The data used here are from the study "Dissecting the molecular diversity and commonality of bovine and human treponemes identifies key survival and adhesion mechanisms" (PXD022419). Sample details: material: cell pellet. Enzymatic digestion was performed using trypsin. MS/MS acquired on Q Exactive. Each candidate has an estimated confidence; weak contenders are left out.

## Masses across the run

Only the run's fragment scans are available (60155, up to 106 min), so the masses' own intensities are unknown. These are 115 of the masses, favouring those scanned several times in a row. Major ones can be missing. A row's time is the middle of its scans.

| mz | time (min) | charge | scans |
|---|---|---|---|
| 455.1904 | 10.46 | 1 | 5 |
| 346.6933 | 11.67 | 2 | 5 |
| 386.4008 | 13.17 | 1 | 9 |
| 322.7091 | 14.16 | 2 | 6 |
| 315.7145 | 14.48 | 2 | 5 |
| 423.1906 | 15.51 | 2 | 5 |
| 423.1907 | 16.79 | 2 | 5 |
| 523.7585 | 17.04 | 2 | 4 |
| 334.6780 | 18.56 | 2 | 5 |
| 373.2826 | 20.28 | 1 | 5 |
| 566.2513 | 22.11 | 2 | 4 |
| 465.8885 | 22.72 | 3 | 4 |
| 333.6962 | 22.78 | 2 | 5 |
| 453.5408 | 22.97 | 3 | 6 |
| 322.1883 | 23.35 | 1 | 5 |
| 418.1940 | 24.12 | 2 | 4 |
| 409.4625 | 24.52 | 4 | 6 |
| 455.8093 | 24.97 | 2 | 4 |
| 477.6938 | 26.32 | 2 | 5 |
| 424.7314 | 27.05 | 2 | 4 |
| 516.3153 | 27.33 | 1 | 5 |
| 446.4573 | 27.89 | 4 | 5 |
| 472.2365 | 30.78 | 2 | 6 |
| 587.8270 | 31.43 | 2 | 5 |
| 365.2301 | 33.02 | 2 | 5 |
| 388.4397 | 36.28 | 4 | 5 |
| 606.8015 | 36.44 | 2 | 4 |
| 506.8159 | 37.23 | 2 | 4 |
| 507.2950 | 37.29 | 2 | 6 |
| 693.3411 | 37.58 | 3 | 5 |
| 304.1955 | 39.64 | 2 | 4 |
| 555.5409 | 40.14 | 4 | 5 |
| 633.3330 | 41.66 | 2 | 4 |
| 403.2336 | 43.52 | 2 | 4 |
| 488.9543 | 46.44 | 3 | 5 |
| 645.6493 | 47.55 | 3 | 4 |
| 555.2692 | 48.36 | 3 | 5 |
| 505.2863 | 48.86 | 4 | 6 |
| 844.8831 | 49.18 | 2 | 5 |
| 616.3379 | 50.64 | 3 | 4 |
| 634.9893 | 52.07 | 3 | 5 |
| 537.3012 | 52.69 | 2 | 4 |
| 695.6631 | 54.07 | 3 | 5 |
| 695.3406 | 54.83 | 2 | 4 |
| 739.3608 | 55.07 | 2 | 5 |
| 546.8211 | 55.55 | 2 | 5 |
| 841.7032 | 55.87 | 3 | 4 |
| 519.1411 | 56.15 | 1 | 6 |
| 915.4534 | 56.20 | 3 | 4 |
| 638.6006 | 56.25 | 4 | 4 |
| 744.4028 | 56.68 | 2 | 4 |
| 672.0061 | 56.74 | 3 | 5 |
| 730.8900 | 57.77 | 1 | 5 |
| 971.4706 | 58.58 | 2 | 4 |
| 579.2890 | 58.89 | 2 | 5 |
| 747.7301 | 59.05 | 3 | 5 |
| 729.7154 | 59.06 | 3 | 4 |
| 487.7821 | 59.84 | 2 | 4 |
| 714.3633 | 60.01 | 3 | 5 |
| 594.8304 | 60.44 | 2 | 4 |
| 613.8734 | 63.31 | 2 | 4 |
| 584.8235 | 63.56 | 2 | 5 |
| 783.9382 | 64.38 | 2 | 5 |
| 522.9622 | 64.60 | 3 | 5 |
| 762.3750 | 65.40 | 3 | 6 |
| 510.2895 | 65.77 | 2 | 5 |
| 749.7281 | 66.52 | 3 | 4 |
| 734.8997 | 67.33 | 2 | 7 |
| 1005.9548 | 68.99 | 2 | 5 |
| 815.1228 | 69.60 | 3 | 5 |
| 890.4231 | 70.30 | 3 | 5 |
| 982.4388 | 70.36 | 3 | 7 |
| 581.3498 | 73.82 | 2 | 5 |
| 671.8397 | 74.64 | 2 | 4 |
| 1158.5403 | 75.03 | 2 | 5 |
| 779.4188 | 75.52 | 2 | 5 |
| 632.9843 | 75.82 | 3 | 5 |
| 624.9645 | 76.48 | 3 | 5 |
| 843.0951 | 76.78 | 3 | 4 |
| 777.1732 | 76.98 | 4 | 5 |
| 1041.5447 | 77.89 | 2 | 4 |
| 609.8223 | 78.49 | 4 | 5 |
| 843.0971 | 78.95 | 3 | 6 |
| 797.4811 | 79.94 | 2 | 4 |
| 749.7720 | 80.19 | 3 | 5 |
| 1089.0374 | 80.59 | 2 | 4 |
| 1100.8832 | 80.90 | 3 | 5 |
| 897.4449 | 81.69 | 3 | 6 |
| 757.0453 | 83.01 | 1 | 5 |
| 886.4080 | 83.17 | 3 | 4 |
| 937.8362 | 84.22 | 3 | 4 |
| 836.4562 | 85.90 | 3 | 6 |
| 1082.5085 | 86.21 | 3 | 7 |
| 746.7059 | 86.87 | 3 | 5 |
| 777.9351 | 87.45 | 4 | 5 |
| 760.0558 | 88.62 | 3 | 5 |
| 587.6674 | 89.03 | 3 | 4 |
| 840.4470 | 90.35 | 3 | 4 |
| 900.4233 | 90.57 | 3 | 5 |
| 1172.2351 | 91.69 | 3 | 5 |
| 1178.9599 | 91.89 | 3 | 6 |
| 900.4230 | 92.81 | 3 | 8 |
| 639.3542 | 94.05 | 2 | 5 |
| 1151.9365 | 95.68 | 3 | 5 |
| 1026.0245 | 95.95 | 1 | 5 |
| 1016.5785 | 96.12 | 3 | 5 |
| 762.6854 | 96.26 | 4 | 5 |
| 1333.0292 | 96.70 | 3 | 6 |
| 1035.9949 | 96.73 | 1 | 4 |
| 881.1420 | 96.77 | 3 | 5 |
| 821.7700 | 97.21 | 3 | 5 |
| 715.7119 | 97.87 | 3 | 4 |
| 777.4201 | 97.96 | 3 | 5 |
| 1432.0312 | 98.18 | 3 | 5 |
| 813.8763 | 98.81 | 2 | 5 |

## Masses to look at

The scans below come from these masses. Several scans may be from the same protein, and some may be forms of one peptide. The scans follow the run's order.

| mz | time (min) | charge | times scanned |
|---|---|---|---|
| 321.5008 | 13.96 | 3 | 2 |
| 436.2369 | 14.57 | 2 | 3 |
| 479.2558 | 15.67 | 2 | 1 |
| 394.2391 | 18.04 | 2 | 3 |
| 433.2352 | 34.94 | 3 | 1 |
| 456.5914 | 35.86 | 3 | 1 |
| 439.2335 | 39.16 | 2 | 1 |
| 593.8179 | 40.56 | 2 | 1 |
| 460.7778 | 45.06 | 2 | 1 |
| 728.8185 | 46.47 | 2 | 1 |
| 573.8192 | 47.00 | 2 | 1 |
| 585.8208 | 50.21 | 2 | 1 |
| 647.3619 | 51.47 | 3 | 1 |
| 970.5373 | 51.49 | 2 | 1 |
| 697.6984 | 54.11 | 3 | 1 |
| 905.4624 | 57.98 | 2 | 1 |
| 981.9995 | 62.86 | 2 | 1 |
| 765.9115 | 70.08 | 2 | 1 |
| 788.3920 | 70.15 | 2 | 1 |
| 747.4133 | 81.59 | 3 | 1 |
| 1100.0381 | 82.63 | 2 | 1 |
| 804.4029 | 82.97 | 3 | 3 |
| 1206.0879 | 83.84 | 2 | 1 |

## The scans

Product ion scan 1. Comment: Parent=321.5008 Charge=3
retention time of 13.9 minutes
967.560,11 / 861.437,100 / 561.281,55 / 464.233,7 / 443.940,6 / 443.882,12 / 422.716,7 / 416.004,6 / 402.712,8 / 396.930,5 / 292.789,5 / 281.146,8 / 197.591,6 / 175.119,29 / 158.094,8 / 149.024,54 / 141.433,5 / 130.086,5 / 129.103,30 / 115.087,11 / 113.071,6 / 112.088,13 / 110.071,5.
Sequences that fit:
1. TGSRPGMTR | 0.99
From: Probable GTP-binding protein EngB (engB, A0A0B7GTM2, Treponema phagedenis)
Assignments:
| m/z | ion |
|---|---|
| 175.12 | y1 |
| 464.23 | y4 |
| 561.28 | y5 |
| 281.15 | y5²⁺ |
| 402.71 | y7²⁺ |
| 861.44 | y8 |
| 158.09 | y1-NH3 |
| 422.72 | y8-NH3²⁺ |
| 112.09 | Imm-R-NH3 |

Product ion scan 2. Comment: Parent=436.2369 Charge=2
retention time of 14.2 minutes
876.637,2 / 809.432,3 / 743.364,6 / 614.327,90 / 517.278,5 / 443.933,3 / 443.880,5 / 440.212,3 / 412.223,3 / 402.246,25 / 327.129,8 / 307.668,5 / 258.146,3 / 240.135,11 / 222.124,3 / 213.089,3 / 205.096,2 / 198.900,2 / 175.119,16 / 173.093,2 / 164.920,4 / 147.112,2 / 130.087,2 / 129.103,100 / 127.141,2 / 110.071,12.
Sequences that fit:
1. KEPDNIR | 0.99
From: Exodeoxyribonuclease (exoA, A0A0B7GZ74, Treponema phagedenis)
Assignments:
| m/z | ion |
|---|---|
| 175.12 | y1 |
| 402.25 | y3 |
| 517.28 | y4 |
| 614.33 | y5 |
| 307.67 | y5²⁺ |
| 743.36 | y6 |
| 258.15 | b2 |
| 240.14 | b2-H2O |
| 213.09 | internal PD |
| 327.13 | internal PDN |
| 440.21 | internal PDNI |

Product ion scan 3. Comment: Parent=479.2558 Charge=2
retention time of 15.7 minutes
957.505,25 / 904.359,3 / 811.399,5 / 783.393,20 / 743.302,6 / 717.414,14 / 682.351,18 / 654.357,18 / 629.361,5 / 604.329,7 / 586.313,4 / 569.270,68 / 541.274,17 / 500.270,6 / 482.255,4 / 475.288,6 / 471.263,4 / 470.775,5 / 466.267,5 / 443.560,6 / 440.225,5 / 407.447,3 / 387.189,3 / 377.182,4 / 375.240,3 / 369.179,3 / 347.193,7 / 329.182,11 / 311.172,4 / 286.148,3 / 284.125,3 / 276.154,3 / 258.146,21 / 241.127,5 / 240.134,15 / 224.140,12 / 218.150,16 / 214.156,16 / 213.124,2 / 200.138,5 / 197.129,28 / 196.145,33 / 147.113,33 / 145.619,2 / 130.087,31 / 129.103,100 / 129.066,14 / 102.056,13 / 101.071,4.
Sequences that fit:
1. REPGEIEK | 0.98
From: Probable GTP-binding protein EngB (engB, A0A0B7GTM2, Treponema phagedenis)
Assignments:
| m/z | ion |
|---|---|
| 147.11 | y1 |
| 276.15 | y2 |
| 286.15 | b2 |
| 440.23 | b4 |
| 569.27 | b5 |
| 682.35 | b6 |
| 811.40 | b7 |
| 129.10 | y1-H2O |
| 130.09 | y1-NH3 |
| 258.15 | y2-H2O |
| 500.27 | y4-H2O |
| 654.36 | y6-H2O |
| 783.39 | y7-H2O |
| 541.27 | a5 |
| 957.51 | p |
| 284.13 | internal EPG |
| 102.06 | Imm-E |
Probable co-eluting peptide: QIIEKEAK, 2+, precursor 479.78. Ions: y2 218.15, y3 347.19, y4 475.29, y5 604.33, y6 717.41

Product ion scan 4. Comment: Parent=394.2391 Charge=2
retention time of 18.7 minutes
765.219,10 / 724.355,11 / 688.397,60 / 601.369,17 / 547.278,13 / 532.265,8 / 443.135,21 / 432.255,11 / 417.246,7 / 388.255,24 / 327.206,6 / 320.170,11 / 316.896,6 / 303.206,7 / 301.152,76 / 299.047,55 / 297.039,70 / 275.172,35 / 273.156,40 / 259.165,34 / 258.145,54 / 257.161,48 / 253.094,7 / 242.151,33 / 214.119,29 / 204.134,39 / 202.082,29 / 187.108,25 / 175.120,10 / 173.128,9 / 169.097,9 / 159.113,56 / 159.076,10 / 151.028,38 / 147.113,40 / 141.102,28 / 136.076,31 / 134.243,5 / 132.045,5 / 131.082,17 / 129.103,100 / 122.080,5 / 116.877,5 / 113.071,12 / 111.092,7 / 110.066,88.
Sequences that fit:
1. VSGGVIQK | 0.99
From: Probable GTP-binding protein EngB (engB, A0A0B7GTM2, Treponema phagedenis)
Assignments:
| m/z | ion |
|---|---|
| 147.11 | y1 |
| 275.17 | y2 |
| 388.26 | y3 |
| 601.37 | y6 |
| 688.40 | y7 |
| 187.11 | b2 |
| 301.15 | b4 |
| 129.10 | y1-H2O |
| 257.16 | y2-H2O |
| 258.15 | y2-NH3 |
| 169.10 | b2-H2O |
| 159.11 | a2 |
| 273.16 | a4 |
| 202.08 | internal SGG |
| 214.12 | internal GGV |

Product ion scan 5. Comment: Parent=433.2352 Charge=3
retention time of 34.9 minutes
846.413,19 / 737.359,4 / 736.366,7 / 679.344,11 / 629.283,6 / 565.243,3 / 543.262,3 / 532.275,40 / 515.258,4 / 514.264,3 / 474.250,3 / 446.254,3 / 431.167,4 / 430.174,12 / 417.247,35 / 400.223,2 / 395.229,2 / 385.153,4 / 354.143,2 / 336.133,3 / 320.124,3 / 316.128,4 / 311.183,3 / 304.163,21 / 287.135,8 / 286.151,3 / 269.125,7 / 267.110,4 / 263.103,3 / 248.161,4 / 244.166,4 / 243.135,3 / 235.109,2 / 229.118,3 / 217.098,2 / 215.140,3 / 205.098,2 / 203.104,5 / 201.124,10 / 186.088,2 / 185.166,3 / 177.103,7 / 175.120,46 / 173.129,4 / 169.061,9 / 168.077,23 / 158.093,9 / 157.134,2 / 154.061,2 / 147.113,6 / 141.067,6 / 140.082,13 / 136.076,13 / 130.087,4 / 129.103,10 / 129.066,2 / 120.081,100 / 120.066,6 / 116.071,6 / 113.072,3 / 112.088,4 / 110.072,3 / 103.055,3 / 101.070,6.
Sequences that fit: no peptide assigned

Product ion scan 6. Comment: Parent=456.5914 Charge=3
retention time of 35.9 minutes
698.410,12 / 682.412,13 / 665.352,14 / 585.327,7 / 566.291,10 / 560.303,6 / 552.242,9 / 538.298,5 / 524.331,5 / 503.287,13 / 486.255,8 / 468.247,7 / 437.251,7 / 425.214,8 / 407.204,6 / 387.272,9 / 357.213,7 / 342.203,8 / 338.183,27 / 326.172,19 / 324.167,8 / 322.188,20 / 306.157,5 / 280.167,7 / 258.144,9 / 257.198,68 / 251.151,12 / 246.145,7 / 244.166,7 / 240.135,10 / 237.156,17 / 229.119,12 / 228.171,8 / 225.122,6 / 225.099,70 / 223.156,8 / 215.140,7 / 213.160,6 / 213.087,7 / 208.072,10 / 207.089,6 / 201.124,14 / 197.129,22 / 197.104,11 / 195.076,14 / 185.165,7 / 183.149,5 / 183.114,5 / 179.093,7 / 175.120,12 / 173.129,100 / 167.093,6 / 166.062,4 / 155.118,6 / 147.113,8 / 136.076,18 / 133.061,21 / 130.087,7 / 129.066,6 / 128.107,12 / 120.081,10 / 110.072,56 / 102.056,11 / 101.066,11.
Sequences that fit:
1. TVSHLVEVKELN | 0.75
2. TVSHIVEVKELN | 0.20
These differ only by I and L, which have the same mass.
From: Large ribosomal subunit protein uL30 (rpmD, A0A0B7GX54, Treponema phagedenis)
Assignments (first sequence):
| m/z | ion |
|---|---|
| 133.06 | y1 |
| 246.15 | y2 |
| 503.29 | y4 |
| 201.12 | b2 |
| 425.21 | b4 |
| 538.30 | b5 |
| 229.12 | y2-NH3 |
| 486.26 | y4-NH3 |
| 585.33 | y5-NH3 |
| 183.11 | b2-H2O |
| 407.20 | b4-H2O |
| 173.13 | a2 |
| 306.16 | internal VSH-H2O |
| 324.17 | internal VSH |
| 338.18 | internal SHL |
| 342.20 | internal LVE |
| 357.21 | internal EVK |
| 437.25 | internal VSHL |
| 102.06 | Imm-E |
| 110.07 | Imm-H |

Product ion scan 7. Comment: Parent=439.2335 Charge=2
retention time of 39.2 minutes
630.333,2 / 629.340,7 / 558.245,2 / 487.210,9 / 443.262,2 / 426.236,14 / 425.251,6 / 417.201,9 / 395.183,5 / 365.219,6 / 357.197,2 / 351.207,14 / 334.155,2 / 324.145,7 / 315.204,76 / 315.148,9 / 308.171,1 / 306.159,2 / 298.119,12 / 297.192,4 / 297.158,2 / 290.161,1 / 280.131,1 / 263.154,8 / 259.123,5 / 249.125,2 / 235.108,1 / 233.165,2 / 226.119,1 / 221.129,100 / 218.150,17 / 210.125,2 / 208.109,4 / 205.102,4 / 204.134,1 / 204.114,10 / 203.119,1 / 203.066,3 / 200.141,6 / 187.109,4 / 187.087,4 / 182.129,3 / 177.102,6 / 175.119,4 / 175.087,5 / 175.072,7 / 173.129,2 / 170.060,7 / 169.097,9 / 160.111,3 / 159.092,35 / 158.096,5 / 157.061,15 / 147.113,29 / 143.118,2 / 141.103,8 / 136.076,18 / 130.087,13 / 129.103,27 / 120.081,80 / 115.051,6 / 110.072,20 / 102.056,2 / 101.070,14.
Sequences that fit:
1. TFWQPAK | 0.99
From: Exodeoxyribonuclease (exoA, A0A0B7GZ74, Treponema phagedenis)
Assignments:
| m/z | ion |
|---|---|
| 147.11 | y1 |
| 218.15 | y2 |
| 315.20 | y3 |
| 443.26 | y4 |
| 629.34 | y5 |
| 249.13 | b2 |
| 129.10 | y1-H2O |
| 130.09 | y1-NH3 |
| 200.14 | y2-H2O |
| 297.19 | y3-H2O |
| 425.25 | y4-H2O |
| 426.24 | y4-NH3 |
| 221.13 | a2 |
| 141.10 | internal PA-CO |
| 169.10 | internal PA |
| 226.12 | internal QP |
| 297.16 | internal QPA |
| 306.16 | internal FW-CO |
| 315.15 | internal WQ |
| 334.16 | internal FW |
| 101.07 | Imm-Q |
| 120.08 | Imm-F |
| 159.09 | Imm-W |

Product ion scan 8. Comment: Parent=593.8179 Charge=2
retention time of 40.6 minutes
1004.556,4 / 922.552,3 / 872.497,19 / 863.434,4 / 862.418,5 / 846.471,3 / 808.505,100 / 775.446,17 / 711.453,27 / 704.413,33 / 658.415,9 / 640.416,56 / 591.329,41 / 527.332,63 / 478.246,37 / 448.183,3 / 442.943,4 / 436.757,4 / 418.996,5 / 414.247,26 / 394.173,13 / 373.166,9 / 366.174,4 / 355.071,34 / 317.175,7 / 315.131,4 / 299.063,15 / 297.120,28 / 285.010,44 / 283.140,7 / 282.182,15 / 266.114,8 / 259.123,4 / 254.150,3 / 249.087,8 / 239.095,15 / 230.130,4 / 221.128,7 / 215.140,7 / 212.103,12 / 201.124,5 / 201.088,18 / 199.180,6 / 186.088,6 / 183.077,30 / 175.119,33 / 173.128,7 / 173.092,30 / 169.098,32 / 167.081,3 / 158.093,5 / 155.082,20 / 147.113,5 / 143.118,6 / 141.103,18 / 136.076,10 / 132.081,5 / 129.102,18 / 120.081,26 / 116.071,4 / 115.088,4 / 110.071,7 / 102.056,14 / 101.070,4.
Sequences that fit:
1. EANPAILGM[Oxidation]VR | 0.99
From: Large ribosomal subunit protein uL30 (rpmD, A0A0B7GX54, Treponema phagedenis)
Assignments:
| m/z | ion |
|---|---|
| 175.12 | y1 |
| 478.25 | y4 |
| 591.33 | y5 |
| 704.41 | y6 |
| 775.45 | y7 |
| 872.50 | y8 |
| 436.76 | y8²⁺ |
| 201.09 | b2 |
| 315.13 | b3 |
| 158.09 | y1-NH3 |
| 414.25 | y4-CH4SO |
| 527.33 | y5-CH4SO |
| 640.42 | y6-CH4SO |
| 711.45 | y7-CH4SO |
| 808.51 | y8-CH4SO |
| 922.55 | y9-CH4SO |
| 183.08 | b2-H2O |
| 297.12 | b3-H2O |
| 394.17 | b4-H2O |
| 102.06 | a1 |
| 173.09 | a2 |
| 282.18 | internal PAI |
| 283.14 | internal ANP |

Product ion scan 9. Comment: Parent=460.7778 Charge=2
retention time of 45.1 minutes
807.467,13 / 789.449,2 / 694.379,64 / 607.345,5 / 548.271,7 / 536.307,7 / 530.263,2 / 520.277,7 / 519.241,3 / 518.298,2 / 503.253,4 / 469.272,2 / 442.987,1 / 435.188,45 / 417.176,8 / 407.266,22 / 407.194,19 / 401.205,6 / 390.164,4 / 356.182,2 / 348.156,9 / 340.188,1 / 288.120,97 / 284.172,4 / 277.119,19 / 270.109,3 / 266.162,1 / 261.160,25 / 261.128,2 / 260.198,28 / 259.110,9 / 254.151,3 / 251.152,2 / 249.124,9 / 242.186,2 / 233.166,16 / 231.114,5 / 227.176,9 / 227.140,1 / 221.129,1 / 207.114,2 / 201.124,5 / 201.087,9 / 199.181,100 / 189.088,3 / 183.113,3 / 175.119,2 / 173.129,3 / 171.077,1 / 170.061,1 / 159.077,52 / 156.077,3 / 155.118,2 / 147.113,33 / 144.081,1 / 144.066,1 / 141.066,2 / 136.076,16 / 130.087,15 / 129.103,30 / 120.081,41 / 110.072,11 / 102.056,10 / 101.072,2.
Sequences that fit:
1. IISAEFIK | 0.99
From: Probable GTP-binding protein EngB (engB, A0A0B7GTM2, Treponema phagedenis)
Assignments:
| m/z | ion |
|---|---|
| 147.11 | y1 |
| 260.20 | y2 |
| 407.27 | y3 |
| 536.31 | y4 |
| 607.35 | y5 |
| 694.38 | y6 |
| 807.47 | y7 |
| 227.18 | b2 |
| 129.10 | y1-H2O |
| 130.09 | y1-NH3 |
| 242.19 | y2-H2O |
| 518.30 | y4-H2O |
| 789.45 | y7-H2O |
| 199.18 | a2 |
| 141.07 | internal SA-H2O |
| 159.08 | internal SA |
| 173.13 | internal IS-CO |
| 183.11 | internal IS-H2O |
| 201.09 | internal AE |
| 201.12 | internal IS |
| 233.17 | internal FI-CO |
| 249.12 | internal EF-CO |
| 259.11 | internal EF-H2O |
| 261.16 | internal FI |
| 270.11 | internal SAE-H2O |
| 277.12 | internal EF |
| 288.12 | internal SAE |
| 348.16 | internal AEF |
| 401.21 | internal ISAE |
| 435.19 | internal SAEF |
| 102.06 | Imm-E |
| 120.08 | Imm-F |

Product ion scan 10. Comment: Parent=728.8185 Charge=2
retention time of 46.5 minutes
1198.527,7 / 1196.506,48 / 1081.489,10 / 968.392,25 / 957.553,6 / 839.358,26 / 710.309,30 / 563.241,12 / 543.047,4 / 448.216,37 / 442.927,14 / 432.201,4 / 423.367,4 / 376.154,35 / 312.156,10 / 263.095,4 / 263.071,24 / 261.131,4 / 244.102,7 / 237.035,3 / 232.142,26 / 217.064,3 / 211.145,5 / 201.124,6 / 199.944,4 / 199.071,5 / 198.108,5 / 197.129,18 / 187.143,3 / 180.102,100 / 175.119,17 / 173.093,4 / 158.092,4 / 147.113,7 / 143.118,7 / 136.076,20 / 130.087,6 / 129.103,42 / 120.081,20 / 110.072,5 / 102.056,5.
Sequences that fit:
1. IM[Oxidation]DLEEFDSEGR | 0.99
From: Exodeoxyribonuclease (exoA, A0A0B7GZ74, Treponema phagedenis)
Assignments:
| m/z | ion |
|---|---|
| 175.12 | y1 |
| 232.14 | y2 |
| 448.22 | y4 |
| 563.24 | y5 |
| 710.31 | y6 |
| 839.36 | y7 |
| 968.39 | y8 |
| 1081.49 | y9 |
| 1196.51 | y10 |
| 261.13 | b2 |
| 376.15 | b3 |
| 158.09 | y1-NH3 |
| 197.13 | b2-CH4SO |
| 312.16 | b3-CH4SO |
| 263.07 | internal M[Oxidation]D |
| 102.06 | Imm-E |
| 120.08 | Imm-F |

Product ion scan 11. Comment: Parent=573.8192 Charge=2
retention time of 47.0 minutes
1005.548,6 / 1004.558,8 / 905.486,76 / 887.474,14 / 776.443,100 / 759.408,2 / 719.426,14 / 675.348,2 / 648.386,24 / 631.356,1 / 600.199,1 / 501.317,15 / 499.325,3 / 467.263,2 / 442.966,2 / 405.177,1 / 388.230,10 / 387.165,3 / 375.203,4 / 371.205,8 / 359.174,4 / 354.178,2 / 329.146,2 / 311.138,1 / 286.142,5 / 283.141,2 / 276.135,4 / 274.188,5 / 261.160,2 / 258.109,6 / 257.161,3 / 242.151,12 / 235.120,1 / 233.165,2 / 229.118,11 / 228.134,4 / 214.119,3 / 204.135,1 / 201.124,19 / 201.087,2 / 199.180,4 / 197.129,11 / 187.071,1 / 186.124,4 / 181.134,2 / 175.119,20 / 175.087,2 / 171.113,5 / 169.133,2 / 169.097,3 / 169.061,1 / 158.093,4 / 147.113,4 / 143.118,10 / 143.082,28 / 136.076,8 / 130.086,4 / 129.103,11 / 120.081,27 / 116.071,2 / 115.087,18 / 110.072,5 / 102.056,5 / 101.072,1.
Sequences that fit:
1. AAVEGAFLNVR | 0.99
From: Cyclodeaminase/cyclohydrolase family protein (FUT82_13480, A0AAE6IVW3, Treponema phagedenis)
Assignments:
| m/z | ion |
|---|---|
| 175.12 | y1 |
| 274.19 | y2 |
| 388.23 | y3 |
| 501.32 | y4 |
| 648.39 | y5 |
| 719.43 | y6 |
| 776.44 | y7 |
| 905.49 | y8 |
| 1004.56 | y9 |
| 143.08 | b2 |
| 242.15 | b3 |
| 759.41 | b8 |
| 158.09 | y1-NH3 |
| 257.16 | y2-NH3 |
| 371.21 | y3-NH3 |
| 631.36 | y5-NH3 |
| 887.47 | y8-H2O |
| 115.09 | a2 |
| 143.12 | internal AV-CO |
| 169.06 | internal EG-H2O |
| 171.11 | internal AV |
| 186.12 | internal NV-CO |
| 187.07 | internal EG |
| 201.12 | internal VE-CO |
| 214.12 | internal NV |
| 228.13 | internal LN |
| 229.12 | internal VE |
| 233.17 | internal FL-CO |
| 258.11 | internal EGA |
| 261.16 | internal FL |
| 276.14 | internal GAF |
| 286.14 | internal VEG |
| 375.20 | internal FLN |
| 405.18 | internal EGAF |
| 102.06 | Imm-E |
| 120.08 | Imm-F |

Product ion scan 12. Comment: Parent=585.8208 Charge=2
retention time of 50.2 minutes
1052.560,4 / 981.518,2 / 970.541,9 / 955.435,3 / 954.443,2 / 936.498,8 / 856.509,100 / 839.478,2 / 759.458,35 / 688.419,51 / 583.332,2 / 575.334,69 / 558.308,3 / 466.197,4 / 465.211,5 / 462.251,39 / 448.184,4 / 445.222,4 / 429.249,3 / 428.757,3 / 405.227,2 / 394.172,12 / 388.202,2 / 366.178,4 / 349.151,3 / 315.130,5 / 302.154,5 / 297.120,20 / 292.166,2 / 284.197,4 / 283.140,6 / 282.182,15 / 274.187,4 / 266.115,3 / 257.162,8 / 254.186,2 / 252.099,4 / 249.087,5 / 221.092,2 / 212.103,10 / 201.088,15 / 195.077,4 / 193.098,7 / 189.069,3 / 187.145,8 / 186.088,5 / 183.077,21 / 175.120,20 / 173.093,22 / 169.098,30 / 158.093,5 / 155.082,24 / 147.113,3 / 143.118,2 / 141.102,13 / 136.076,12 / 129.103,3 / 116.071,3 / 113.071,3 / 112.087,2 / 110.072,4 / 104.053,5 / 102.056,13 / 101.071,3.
Against scan 8, the neutral mass is about 15.99 Da lighter. The peaks in common include scan 8's b2, b3 and y1. Shifted by that mass: that scan's y4 to 462.25, y5 to 575.33, y6 to 688.42, y7 to 759.46, y8 to 856.51.
Sequences that fit:
1. EANPAILGMVR | 0.99
From: Large ribosomal subunit protein uL30 (rpmD, A0A0B7GX54, Treponema phagedenis)
Assignments:
| m/z | ion |
|---|---|
| 175.12 | y1 |
| 274.19 | y2 |
| 405.23 | y3 |
| 462.25 | y4 |
| 575.33 | y5 |
| 688.42 | y6 |
| 759.46 | y7 |
| 856.51 | y8 |
| 428.76 | y8²⁺ |
| 970.54 | y9 |
| 201.09 | b2 |
| 315.13 | b3 |
| 158.09 | y1-NH3 |
| 257.16 | y2-NH3 |
| 388.20 | y3-NH3 |
| 445.22 | y4-NH3 |
| 558.31 | y5-NH3 |
| 839.48 | y8-NH3 |
| 183.08 | b2-H2O |
| 297.12 | b3-H2O |
| 394.17 | b4-H2O |
| 465.21 | b5-H2O |
| 466.20 | b5-NH3 |
| 102.06 | a1 |
| 173.09 | a2 |
| 141.10 | internal PA-CO |
| 169.10 | internal PA |
| 186.09 | internal AN |
| 189.07 | internal GM |
| 212.10 | internal NP |
| 282.18 | internal PAI |
| 283.14 | internal ANP |
| 284.20 | internal ILG |
| 302.15 | internal LGM |
| 583.33 | internal PAILGM |
| 104.05 | Imm-M |
| 112.09 | Imm-R-NH3 |

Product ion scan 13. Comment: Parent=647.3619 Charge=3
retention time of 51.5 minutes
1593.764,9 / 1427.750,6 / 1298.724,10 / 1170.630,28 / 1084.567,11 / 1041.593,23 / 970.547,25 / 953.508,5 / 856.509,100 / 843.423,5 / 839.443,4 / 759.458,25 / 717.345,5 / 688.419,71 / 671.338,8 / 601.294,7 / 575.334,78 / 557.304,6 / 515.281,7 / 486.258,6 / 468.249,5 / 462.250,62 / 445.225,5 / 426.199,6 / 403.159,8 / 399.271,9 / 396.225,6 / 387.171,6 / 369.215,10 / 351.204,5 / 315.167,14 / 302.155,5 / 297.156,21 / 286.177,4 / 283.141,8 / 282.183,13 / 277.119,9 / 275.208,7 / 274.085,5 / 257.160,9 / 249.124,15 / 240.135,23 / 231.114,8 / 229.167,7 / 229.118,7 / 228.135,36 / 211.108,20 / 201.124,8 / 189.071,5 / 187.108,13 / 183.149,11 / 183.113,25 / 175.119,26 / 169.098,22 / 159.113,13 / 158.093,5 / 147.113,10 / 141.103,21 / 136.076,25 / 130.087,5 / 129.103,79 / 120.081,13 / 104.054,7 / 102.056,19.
Compared with scan 12, this peptide measures about 769.44 Da heavier. Shared peaks include scan 12's y1, y4, y5, y6, y7, y8 and y9. Shifted by that mass: that scan's b3 to 1084.57 (b10 here).
Sequences that fit:
1. LNSVVEKEANPAILGMVR | 0.99
From: Large ribosomal subunit protein uL30 (rpmD, A0A0B7GX54, Treponema phagedenis)
Assignments:
| m/z | ion |
|---|---|
| 175.12 | y1 |
| 462.25 | y4 |
| 575.33 | y5 |
| 688.42 | y6 |
| 759.46 | y7 |
| 856.51 | y8 |
| 970.55 | y9 |
| 1041.59 | y10 |
| 1170.63 | y11 |
| 1298.72 | y12 |
| 228.14 | b2 |
| 315.17 | b3 |
| 1084.57 | b10 |
| 158.09 | y1-NH3 |
| 257.16 | y2-NH3 |
| 445.23 | y4-NH3 |
| 211.11 | b2-NH3 |
| 297.16 | b3-H2O |
| 396.23 | b4-H2O |
| 141.10 | internal PA-CO |
| 159.11 | internal SV-CO |
| 169.10 | internal PA |
| 187.11 | internal SV |
| 189.07 | internal GM |
| 201.12 | internal VE-CO |
| 229.12 | internal VE |
| 231.11 | internal MV |
| 282.18 | internal PAI |
| 283.14 | internal ANP |
| 286.18 | internal SVV |
| 302.16 | internal LGM |
| 486.26 | internal VEKE |
| 102.06 | Imm-E |
| 104.05 | Imm-M |

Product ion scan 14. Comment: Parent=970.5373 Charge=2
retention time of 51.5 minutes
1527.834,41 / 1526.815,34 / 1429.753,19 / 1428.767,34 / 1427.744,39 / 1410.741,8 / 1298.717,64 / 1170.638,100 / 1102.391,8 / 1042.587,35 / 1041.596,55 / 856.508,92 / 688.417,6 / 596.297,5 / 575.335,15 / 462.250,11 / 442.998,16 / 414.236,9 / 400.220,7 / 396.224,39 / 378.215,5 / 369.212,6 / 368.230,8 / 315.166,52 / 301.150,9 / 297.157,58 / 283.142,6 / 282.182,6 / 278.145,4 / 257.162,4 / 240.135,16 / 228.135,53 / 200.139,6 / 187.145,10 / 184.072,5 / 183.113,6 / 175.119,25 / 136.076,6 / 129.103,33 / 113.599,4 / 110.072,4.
Same neutral mass as scan 13, in a different charge state and at about the same time. The peaks in common include that scan's y1, y4, y5, y6, y8, y10, y11 and y12.
Sequences that fit:
1. LNSVVEKEANPAILGMVR | 0.99
From: Large ribosomal subunit protein uL30 (rpmD, A0A0B7GX54, Treponema phagedenis)
Assignments:
| m/z | ion |
|---|---|
| 175.12 | y1 |
| 462.25 | y4 |
| 575.34 | y5 |
| 688.42 | y6 |
| 856.51 | y8 |
| 1041.60 | y10 |
| 1170.64 | y11 |
| 1298.72 | y12 |
| 228.14 | b2 |
| 315.17 | b3 |
| 414.24 | b4 |
| 257.16 | y2-NH3 |
| 1410.74 | y13-NH3 |
| 297.16 | b3-H2O |
| 396.22 | b4-H2O |
| 200.14 | a2 |
| 282.18 | internal PAI |
| 283.14 | internal ANP |
| 301.15 | internal NSV |
| 400.22 | internal NSVV |

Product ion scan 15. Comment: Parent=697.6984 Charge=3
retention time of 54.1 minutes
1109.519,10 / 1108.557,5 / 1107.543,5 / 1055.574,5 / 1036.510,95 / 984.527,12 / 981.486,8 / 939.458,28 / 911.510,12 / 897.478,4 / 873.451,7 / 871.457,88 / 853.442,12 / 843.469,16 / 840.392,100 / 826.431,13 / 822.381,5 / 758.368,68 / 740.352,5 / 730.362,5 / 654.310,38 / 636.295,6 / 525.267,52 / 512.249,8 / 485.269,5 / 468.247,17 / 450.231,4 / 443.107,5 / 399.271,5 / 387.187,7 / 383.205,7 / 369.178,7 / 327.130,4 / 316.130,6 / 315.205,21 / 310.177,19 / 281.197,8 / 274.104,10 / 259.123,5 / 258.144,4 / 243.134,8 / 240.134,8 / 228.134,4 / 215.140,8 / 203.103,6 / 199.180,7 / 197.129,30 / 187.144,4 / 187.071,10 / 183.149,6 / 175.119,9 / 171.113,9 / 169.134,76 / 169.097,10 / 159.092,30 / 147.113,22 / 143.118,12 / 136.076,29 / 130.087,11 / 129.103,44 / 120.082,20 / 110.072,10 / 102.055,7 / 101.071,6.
Sequences that fit:
1. KEQVSGELLAPVWEGGTYK | 0.99
From: Exodeoxyribonuclease (exoA, A0A0B7GZ74, Treponema phagedenis)
Assignments:
| m/z | ion |
|---|---|
| 147.11 | y1 |
| 310.18 | y2 |
| 468.25 | y4 |
| 525.27 | y5 |
| 654.31 | y6 |
| 840.39 | y7 |
| 939.46 | y8 |
| 1036.51 | y9 |
| 1107.54 | y10 |
| 853.44 | y16²⁺ |
| 258.14 | b2 |
| 485.27 | b4 |
| 758.37 | b7 |
| 871.46 | b8 |
| 984.53 | b9 |
| 1055.57 | b10 |
| 129.10 | y1-H2O |
| 130.09 | y1-NH3 |
| 450.23 | y4-H2O |
| 636.30 | y6-H2O |
| 822.38 | y7-H2O |
| 240.13 | b2-H2O |
| 369.18 | b3-NH3 |
| 740.35 | b7-H2O |
| 169.10 | internal AP |
| 169.13 | internal PV-CO |
| 187.07 | internal GE |
| 197.13 | internal PV |
| 215.14 | internal EL-CO |
| 228.13 | internal QV |
| 243.13 | internal EL |
| 274.10 | internal SGE |
| 316.13 | internal WE |
| 383.21 | internal PVW |
| 387.19 | internal SGEL |
| 512.25 | internal PVWE |
| 101.07 | Imm-Q |
| 102.06 | Imm-E |
| 136.08 | Imm-Y |
| 159.09 | Imm-W |

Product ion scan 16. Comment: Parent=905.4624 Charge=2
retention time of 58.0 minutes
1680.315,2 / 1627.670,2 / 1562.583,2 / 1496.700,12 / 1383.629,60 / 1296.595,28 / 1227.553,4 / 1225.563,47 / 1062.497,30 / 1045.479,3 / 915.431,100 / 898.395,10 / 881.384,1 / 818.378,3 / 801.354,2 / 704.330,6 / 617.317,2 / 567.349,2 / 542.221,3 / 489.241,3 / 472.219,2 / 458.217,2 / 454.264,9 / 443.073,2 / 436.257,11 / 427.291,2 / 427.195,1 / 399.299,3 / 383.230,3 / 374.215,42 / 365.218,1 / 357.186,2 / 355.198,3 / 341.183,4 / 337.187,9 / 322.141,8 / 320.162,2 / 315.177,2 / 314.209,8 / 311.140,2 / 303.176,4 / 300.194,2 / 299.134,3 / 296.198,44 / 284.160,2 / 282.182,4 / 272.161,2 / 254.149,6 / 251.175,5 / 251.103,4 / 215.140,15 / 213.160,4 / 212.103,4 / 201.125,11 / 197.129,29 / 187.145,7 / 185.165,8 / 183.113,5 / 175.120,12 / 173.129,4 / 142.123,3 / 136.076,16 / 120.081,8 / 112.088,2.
Sequences that fit:
1. LTVISAYFPNSQDAGAR | 0.99
From: Exodeoxyribonuclease (exoA, A0A0B7GZ74, Treponema phagedenis)
Assignments:
| m/z | ion |
|---|---|
| 175.12 | y1 |
| 303.18 | y3 |
| 374.22 | y4 |
| 489.24 | y5 |
| 704.33 | y7 |
| 818.38 | y8 |
| 915.43 | y9 |
| 458.22 | y9²⁺ |
| 1062.50 | y10 |
| 1225.56 | y11 |
| 1296.60 | y12 |
| 1383.63 | y13 |
| 1496.70 | y14 |
| 215.14 | b2 |
| 314.21 | b3 |
| 427.29 | b4 |
| 357.19 | y4-NH3 |
| 472.22 | y5-NH3 |
| 801.35 | y8-NH3 |
| 898.40 | y9-NH3 |
| 1045.48 | y10-NH3 |
| 197.13 | b2-H2O |
| 296.20 | b3-H2O |
| 567.35 | b6-H2O |
| 187.15 | a2 |
| 399.30 | a4 |
| 173.13 | internal TV-CO |
| 183.11 | internal TV-H2O |
| 185.17 | internal VI-CO |
| 201.13 | internal TV |
| 212.10 | internal PN |
| 213.16 | internal VI |
| 254.15 | internal ISA-H2O |
| 272.16 | internal ISA |
| 282.18 | internal VIS-H2O |
| 299.13 | internal PNS |
| 300.19 | internal VIS |
| 311.14 | internal YF |
| 322.14 | internal SAY |
| 427.20 | internal PNSQ |
| 542.22 | internal PNSQD |
| 112.09 | Imm-R-NH3 |
| 120.08 | Imm-F |
| 136.08 | Imm-Y |

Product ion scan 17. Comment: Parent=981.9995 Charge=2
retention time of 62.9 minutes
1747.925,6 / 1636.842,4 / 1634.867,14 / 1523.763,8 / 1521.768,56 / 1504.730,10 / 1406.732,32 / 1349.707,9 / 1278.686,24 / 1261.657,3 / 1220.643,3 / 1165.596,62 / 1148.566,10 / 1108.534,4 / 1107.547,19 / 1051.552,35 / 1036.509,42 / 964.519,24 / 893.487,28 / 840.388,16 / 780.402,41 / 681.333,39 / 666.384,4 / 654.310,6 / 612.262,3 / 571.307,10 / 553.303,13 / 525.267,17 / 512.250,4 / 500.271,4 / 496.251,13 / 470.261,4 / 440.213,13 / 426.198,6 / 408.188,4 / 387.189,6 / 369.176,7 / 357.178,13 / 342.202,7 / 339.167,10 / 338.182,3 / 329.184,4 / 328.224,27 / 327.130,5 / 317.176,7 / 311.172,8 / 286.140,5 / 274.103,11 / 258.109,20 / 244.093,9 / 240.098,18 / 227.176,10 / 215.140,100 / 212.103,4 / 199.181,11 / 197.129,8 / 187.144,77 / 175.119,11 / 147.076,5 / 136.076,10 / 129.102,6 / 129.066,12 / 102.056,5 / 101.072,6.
Relative to scan 15, the neutral mass is about 128.09 Da lighter. The peaks in common include that scan's y5, y6, y7, y9 and y10. Shifted by that mass: that scan's b4 to 357.18 (b3 here).
Sequences that fit:
1. EQVSGELLAPVWEGGTYK | 0.90
From: Exodeoxyribonuclease (exoA, A0A0B7GZ74, Treponema phagedenis)
Assignments:
| m/z | ion |
|---|---|
| 525.27 | y5 |
| 654.31 | y6 |
| 840.39 | y7 |
| 1036.51 | y9 |
| 1107.55 | y10 |
| 1220.64 | y11 |
| 258.11 | b2 |
| 357.18 | b3 |
| 129.10 | y1-H2O |
| 240.10 | b2-H2O |
| 339.17 | b3-H2O |
| 426.20 | b4-H2O |
| 612.26 | b6-H2O |
| 102.06 | a1 |
| 329.18 | a3 |
| 101.07 | Imm-Q |
| 136.08 | Imm-Y |
Probable co-eluting peptide: TIIIDGALNSAIVGQSAYR, 2+, precursor 981.54. Ions: y1 175.12, b2 215.14, b3 328.22, y2 338.18, y4 496.25, y6 681.33, y7 780.40, y8 893.49, y9 964.52, y10 1051.55, y11 1165.60, y12 1278.69, y14 1406.73, y15 1521.77, y17 1747.93

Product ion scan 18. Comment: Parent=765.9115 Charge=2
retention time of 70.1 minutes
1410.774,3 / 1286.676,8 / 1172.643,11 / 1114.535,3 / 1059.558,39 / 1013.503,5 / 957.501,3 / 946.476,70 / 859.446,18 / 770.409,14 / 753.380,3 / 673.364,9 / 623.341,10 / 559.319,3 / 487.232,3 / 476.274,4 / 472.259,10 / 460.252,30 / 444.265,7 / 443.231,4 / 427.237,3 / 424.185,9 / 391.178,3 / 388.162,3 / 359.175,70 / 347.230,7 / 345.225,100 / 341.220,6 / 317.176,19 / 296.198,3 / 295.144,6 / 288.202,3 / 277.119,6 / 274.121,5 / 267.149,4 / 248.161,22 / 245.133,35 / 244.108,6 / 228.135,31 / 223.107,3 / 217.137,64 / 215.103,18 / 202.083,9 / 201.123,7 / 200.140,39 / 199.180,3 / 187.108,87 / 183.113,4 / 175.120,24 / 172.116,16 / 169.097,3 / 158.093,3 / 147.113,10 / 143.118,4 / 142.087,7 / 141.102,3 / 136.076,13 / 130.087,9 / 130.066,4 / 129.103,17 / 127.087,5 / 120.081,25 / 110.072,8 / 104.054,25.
Sequences that fit:
1. MLNIISWNVN[Deamidated]GIR | 0.99
From: Exodeoxyribonuclease (exoA, A0A0B7GZ74, Treponema phagedenis)
Assignments:
| m/z | ion |
|---|---|
| 175.12 | y1 |
| 288.20 | y2 |
| 345.23 | y3 |
| 460.25 | y4 |
| 559.32 | y5 |
| 673.36 | y6 |
| 859.45 | y7 |
| 946.48 | y8 |
| 1059.56 | y9 |
| 1172.64 | y10 |
| 1286.68 | y11 |
| 245.13 | b2 |
| 359.18 | b3 |
| 472.26 | b4 |
| 158.09 | y1-NH3 |
| 443.23 | y4-NH3 |
| 217.14 | a2 |
| 444.27 | a4 |
| 183.11 | internal IS-H2O |
| 187.11 | internal VN[Deamidated]-CO |
| 200.14 | internal LN-CO |
| 201.12 | internal IS |
| 215.10 | internal VN[Deamidated] |
| 228.14 | internal LN |
| 274.12 | internal SW |
| 341.22 | internal LNI |
| 388.16 | internal SWN |
| 487.23 | internal SWNV |
| 104.05 | Imm-M |

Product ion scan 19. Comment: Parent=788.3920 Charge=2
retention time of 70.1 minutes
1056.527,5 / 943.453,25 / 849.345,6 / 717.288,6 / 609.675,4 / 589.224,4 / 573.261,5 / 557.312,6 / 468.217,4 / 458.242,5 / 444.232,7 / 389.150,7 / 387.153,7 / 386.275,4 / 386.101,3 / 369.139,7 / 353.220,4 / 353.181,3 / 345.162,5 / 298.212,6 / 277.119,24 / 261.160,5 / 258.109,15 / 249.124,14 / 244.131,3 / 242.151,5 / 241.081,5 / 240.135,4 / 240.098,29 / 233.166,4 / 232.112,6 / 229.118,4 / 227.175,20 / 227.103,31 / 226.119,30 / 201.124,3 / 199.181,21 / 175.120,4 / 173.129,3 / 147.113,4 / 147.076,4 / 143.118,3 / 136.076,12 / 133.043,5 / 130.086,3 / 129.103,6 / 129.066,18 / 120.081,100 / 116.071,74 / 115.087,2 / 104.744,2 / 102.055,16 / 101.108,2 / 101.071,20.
Sequences that fit:
1. ILAC[Carbamidomethyl]VEEQLFEQP | 0.99
From: Probable GTP-binding protein EngB (engB, A0A0B7GTM2, Treponema phagedenis)
Assignments:
| m/z | ion |
|---|---|
| 116.07 | y1 |
| 244.13 | y2 |
| 227.18 | b2 |
| 298.21 | b3 |
| 458.24 | b4 |
| 557.31 | b5 |
| 943.45 | b8 |
| 1056.53 | b9 |
| 226.12 | y2-H2O |
| 227.10 | y2-NH3 |
| 199.18 | a2 |
| 201.12 | internal VE-CO |
| 229.12 | internal VE |
| 233.17 | internal LF-CO |
| 240.10 | internal EQ-H2O |
| 242.15 | internal QL |
| 249.12 | internal FE-CO |
| 258.11 | internal EQ |
| 261.16 | internal LF |
| 277.12 | internal FE |
| 369.14 | internal EEQ-H2O |
| 387.15 | internal EEQ |
| 389.15 | internal C[Carbamidomethyl]VE |
| 101.07 | Imm-Q |
| 102.06 | Imm-E |
| 120.08 | Imm-F |
| 133.04 | Imm-C(cam) |

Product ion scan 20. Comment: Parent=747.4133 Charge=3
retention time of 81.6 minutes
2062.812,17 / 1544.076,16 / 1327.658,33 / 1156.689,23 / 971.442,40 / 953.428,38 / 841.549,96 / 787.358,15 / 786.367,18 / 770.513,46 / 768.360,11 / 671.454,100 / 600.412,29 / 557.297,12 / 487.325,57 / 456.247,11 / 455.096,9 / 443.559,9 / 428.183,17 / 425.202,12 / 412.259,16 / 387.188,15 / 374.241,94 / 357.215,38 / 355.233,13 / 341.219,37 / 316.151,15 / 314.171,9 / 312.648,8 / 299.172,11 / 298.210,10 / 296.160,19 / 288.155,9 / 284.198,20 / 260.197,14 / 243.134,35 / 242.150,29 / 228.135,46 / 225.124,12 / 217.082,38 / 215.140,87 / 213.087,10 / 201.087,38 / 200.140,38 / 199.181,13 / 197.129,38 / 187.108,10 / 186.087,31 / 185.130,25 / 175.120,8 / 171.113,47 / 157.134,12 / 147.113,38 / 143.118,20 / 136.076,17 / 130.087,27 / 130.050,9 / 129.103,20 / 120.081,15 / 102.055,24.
Sequences that fit:
1. ELAETGNANAITDVAVALINIK | 0.99
From: Cyclodeaminase/cyclohydrolase family protein (FUT82_13480, A0AAE6IVW3, Treponema phagedenis)
Assignments:
| m/z | ion |
|---|---|
| 147.11 | y1 |
| 260.20 | y2 |
| 374.24 | y3 |
| 487.33 | y4 |
| 600.41 | y5 |
| 671.45 | y6 |
| 770.51 | y7 |
| 841.55 | y8 |
| 1156.69 | y11 |
| 243.13 | b2 |
| 314.17 | b3 |
| 786.37 | b8 |
| 971.44 | b10 |
| 129.10 | y1-H2O |
| 130.09 | y1-NH3 |
| 357.22 | y3-NH3 |
| 225.12 | b2-H2O |
| 296.16 | b3-H2O |
| 425.20 | b4-H2O |
| 768.36 | b8-H2O |
| 953.43 | b10-H2O |
| 102.06 | a1 |
| 215.14 | a2 |
| 143.12 | internal VA-CO |
| 157.13 | internal LA-CO |
| 171.11 | internal VA |
| 185.13 | internal LA |
| 186.09 | internal NA |
| 200.14 | internal IN-CO |
| 201.09 | internal AE |
| 217.08 | internal TD |
| 228.14 | internal IN |
| 242.15 | internal AVA |
| 284.20 | internal VAL |
| 298.21 | internal ALI |
| 299.17 | internal NAI |
| 316.15 | internal TDV |
| 341.22 | internal LIN |
| 355.23 | internal AVAL |
| 387.19 | internal TDVA |
| 412.26 | internal ALIN |

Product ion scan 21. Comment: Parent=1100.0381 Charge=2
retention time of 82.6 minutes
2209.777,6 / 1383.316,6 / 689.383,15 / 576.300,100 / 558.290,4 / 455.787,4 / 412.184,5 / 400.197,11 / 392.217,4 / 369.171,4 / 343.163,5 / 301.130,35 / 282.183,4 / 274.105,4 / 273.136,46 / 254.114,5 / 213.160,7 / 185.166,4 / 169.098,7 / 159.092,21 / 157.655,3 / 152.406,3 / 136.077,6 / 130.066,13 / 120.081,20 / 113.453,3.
Sequences that fit:
1. NWVDFFSVDAESIIPSSASK | 0.90
From: Probable GTP-binding protein EngB (engB, A0A0B7GTM2, Treponema phagedenis)
Assignments:
| m/z | ion |
|---|---|
| 392.22 | y4 |
| 576.30 | y6 |
| 689.38 | y7 |
| 301.13 | b2 |
| 400.20 | b3 |
| 558.29 | y6-H2O |
| 273.14 | a2 |
| 343.16 | internal PSSA |
| 120.08 | Imm-F |
| 159.09 | Imm-W |

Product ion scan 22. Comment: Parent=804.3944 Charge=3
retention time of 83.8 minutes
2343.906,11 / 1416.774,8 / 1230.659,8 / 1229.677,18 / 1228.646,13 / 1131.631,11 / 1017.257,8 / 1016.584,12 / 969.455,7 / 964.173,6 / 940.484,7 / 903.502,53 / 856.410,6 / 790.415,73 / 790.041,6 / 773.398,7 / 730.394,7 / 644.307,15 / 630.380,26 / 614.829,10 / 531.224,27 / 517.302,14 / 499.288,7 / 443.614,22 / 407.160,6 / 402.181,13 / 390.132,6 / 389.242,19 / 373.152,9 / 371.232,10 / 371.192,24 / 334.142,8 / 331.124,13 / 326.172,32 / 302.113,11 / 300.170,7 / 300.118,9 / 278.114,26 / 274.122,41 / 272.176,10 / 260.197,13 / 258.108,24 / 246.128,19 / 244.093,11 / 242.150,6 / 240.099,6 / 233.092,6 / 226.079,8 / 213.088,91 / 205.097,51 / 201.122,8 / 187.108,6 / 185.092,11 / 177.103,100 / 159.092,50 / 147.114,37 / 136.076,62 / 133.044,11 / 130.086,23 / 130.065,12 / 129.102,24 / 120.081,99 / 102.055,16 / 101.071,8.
Sequences that fit:
1. GFADWLYNESPDILC[Carbamidomethyl]LQEIK | 0.99
From: Exodeoxyribonuclease (exoA, A0A0B7GZ74, Treponema phagedenis)
Assignments:
| m/z | ion |
|---|---|
| 147.11 | y1 |
| 260.20 | y2 |
| 389.24 | y3 |
| 517.30 | y4 |
| 630.38 | y5 |
| 790.42 | y6 |
| 903.50 | y7 |
| 1016.58 | y8 |
| 1228.65 | y10 |
| 614.83 | y10²⁺ |
| 205.10 | b2 |
| 129.10 | y1-H2O |
| 130.09 | y1-NH3 |
| 371.23 | y3-H2O |
| 499.29 | y4-H2O |
| 773.40 | y6-NH3 |
| 373.15 | b4-H2O |
| 177.10 | a2 |
| 185.09 | internal SP |
| 213.09 | internal PD |
| 240.10 | internal QE-H2O |
| 242.15 | internal LQ |
| 244.09 | internal NE |
| 246.13 | internal LC[Carbamidomethyl]-CO |
| 258.11 | internal QE |
| 272.18 | internal WL-CO |
| 274.12 | internal LC[Carbamidomethyl] |
| 278.11 | internal YN |
| 300.12 | internal SPD |
| 300.17 | internal WL |
| 302.11 | internal DW |
| 326.17 | internal PDI |
| 331.12 | internal NES |
| 334.14 | internal FAD |
| 371.19 | internal LQE |
| 402.18 | internal C[Carbamidomethyl]LQ |
| 407.16 | internal YNE |
| 531.22 | internal C[Carbamidomethyl]LQE |
| 101.07 | Imm-Q |
| 102.06 | Imm-E |
| 120.08 | Imm-F |
| 133.04 | Imm-C(cam) |
| 136.08 | Imm-Y |
| 159.09 | Imm-W |

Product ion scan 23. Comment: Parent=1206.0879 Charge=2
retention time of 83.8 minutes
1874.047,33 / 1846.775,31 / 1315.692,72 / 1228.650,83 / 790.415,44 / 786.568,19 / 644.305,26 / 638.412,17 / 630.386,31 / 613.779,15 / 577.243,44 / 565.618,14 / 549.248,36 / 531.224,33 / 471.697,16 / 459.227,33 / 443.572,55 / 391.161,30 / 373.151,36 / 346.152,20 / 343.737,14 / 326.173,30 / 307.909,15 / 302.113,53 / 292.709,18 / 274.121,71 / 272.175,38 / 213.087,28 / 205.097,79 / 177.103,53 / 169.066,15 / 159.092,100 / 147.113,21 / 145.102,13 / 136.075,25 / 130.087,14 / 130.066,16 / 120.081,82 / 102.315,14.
The same neutral mass as scan 22, in a different charge state and at about the same time. Shared peaks include scan 22's b2, y1, y5, y6 and y10.
Sequences that fit:
1. GFADWLYNESPDILC[Carbamidomethyl]LQEIK | 0.90
From: Exodeoxyribonuclease (exoA, A0A0B7GZ74, Treponema phagedenis)
Assignments:
| m/z | ion |
|---|---|
| 147.11 | y1 |
| 630.39 | y5 |
| 790.42 | y6 |
| 1228.65 | y10 |
| 1315.69 | y11 |
| 205.10 | b2 |
| 391.16 | b4 |
| 577.24 | b5 |
| 130.09 | y1-NH3 |
| 373.15 | b4-H2O |
| 177.10 | a2 |
| 549.25 | a5 |
| 213.09 | internal PD |
| 274.12 | internal LC[Carbamidomethyl] |
| 302.11 | internal DW |
| 326.17 | internal PDI |
| 531.22 | internal C[Carbamidomethyl]LQE |
| 120.08 | Imm-F |
| 136.08 | Imm-Y |
| 159.09 | Imm-W |

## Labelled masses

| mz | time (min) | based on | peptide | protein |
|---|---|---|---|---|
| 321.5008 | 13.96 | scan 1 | TGSRPGMTR | engB |
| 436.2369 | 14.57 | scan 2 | KEPDNIR | exoA |
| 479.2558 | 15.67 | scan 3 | REPGEIEK | engB |
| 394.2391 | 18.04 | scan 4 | VSGGVIQK | engB |
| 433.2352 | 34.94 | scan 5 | unknown | - |
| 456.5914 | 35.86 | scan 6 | TVSHLVEVKELN (I or L uncertain) | rpmD |
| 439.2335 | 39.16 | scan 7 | TFWQPAK | exoA |
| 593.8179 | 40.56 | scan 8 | EANPAILGM[Oxidation]VR | rpmD |
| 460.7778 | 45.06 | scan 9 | IISAEFIK | engB |
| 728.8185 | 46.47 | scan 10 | IM[Oxidation]DLEEFDSEGR | exoA |
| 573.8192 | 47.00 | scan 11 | AAVEGAFLNVR | Cyclodeaminase/cyclohydrolase family protein (A0AAE6IVW3) |
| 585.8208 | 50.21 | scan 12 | EANPAILGMVR | rpmD |
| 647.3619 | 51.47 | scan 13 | LNSVVEKEANPAILGMVR | rpmD |
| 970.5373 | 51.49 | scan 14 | LNSVVEKEANPAILGMVR | rpmD |
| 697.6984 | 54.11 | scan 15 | KEQVSGELLAPVWEGGTYK | exoA |
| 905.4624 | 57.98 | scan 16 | LTVISAYFPNSQDAGAR | exoA |
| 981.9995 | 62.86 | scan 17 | EQVSGELLAPVWEGGTYK | exoA |
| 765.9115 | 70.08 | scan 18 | MLNIISWNVN[Deamidated]GIR | exoA |
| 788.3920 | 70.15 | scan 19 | ILAC[Carbamidomethyl]VEEQLFEQP | engB |
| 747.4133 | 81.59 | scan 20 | ELAETGNANAITDVAVALINIK | Cyclodeaminase/cyclohydrolase family protein (A0AAE6IVW3) |
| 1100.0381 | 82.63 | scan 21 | NWVDFFSVDAESIIPSSASK | engB |
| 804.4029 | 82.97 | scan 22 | GFADWLYNESPDILC[Carbamidomethyl]LQEIK | exoA |
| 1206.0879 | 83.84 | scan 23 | GFADWLYNESPDILC[Carbamidomethyl]LQEIK | exoA |

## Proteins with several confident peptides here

- Scans 1, 3, 4, 9, 19 and 21: 6 peptides of Probable GTP-binding protein EngB (engB, A0A0B7GTM2, Treponema phagedenis). These scans cover residues 5-12, 54-62, 100-107, 133-140, 174-193 and 200-212 of its 212 residues.
- Scans 2, 7, 10, 15, 16, 17, 18, 22 and 23: 8 peptides of Exodeoxyribonuclease (exoA, A0A0B7GZ74, Treponema phagedenis). These scans cover residues 1-13, 19-38, 41-66, 79-97 and 106-122 of its 258 residues.
- Scans 6, 8, 12, 13 and 14: 3 peptides of Large ribosomal subunit protein uL30 (rpmD, A0A0B7GX54, Treponema phagedenis). These scans cover residues 32-61 of its 61 residues.
- Scans 11 and 20: 2 peptides of Cyclodeaminase/cyclohydrolase family protein (FUT82_13480, A0AAE6IVW3, Treponema phagedenis). These scans cover residues 134-166 of its 207 residues.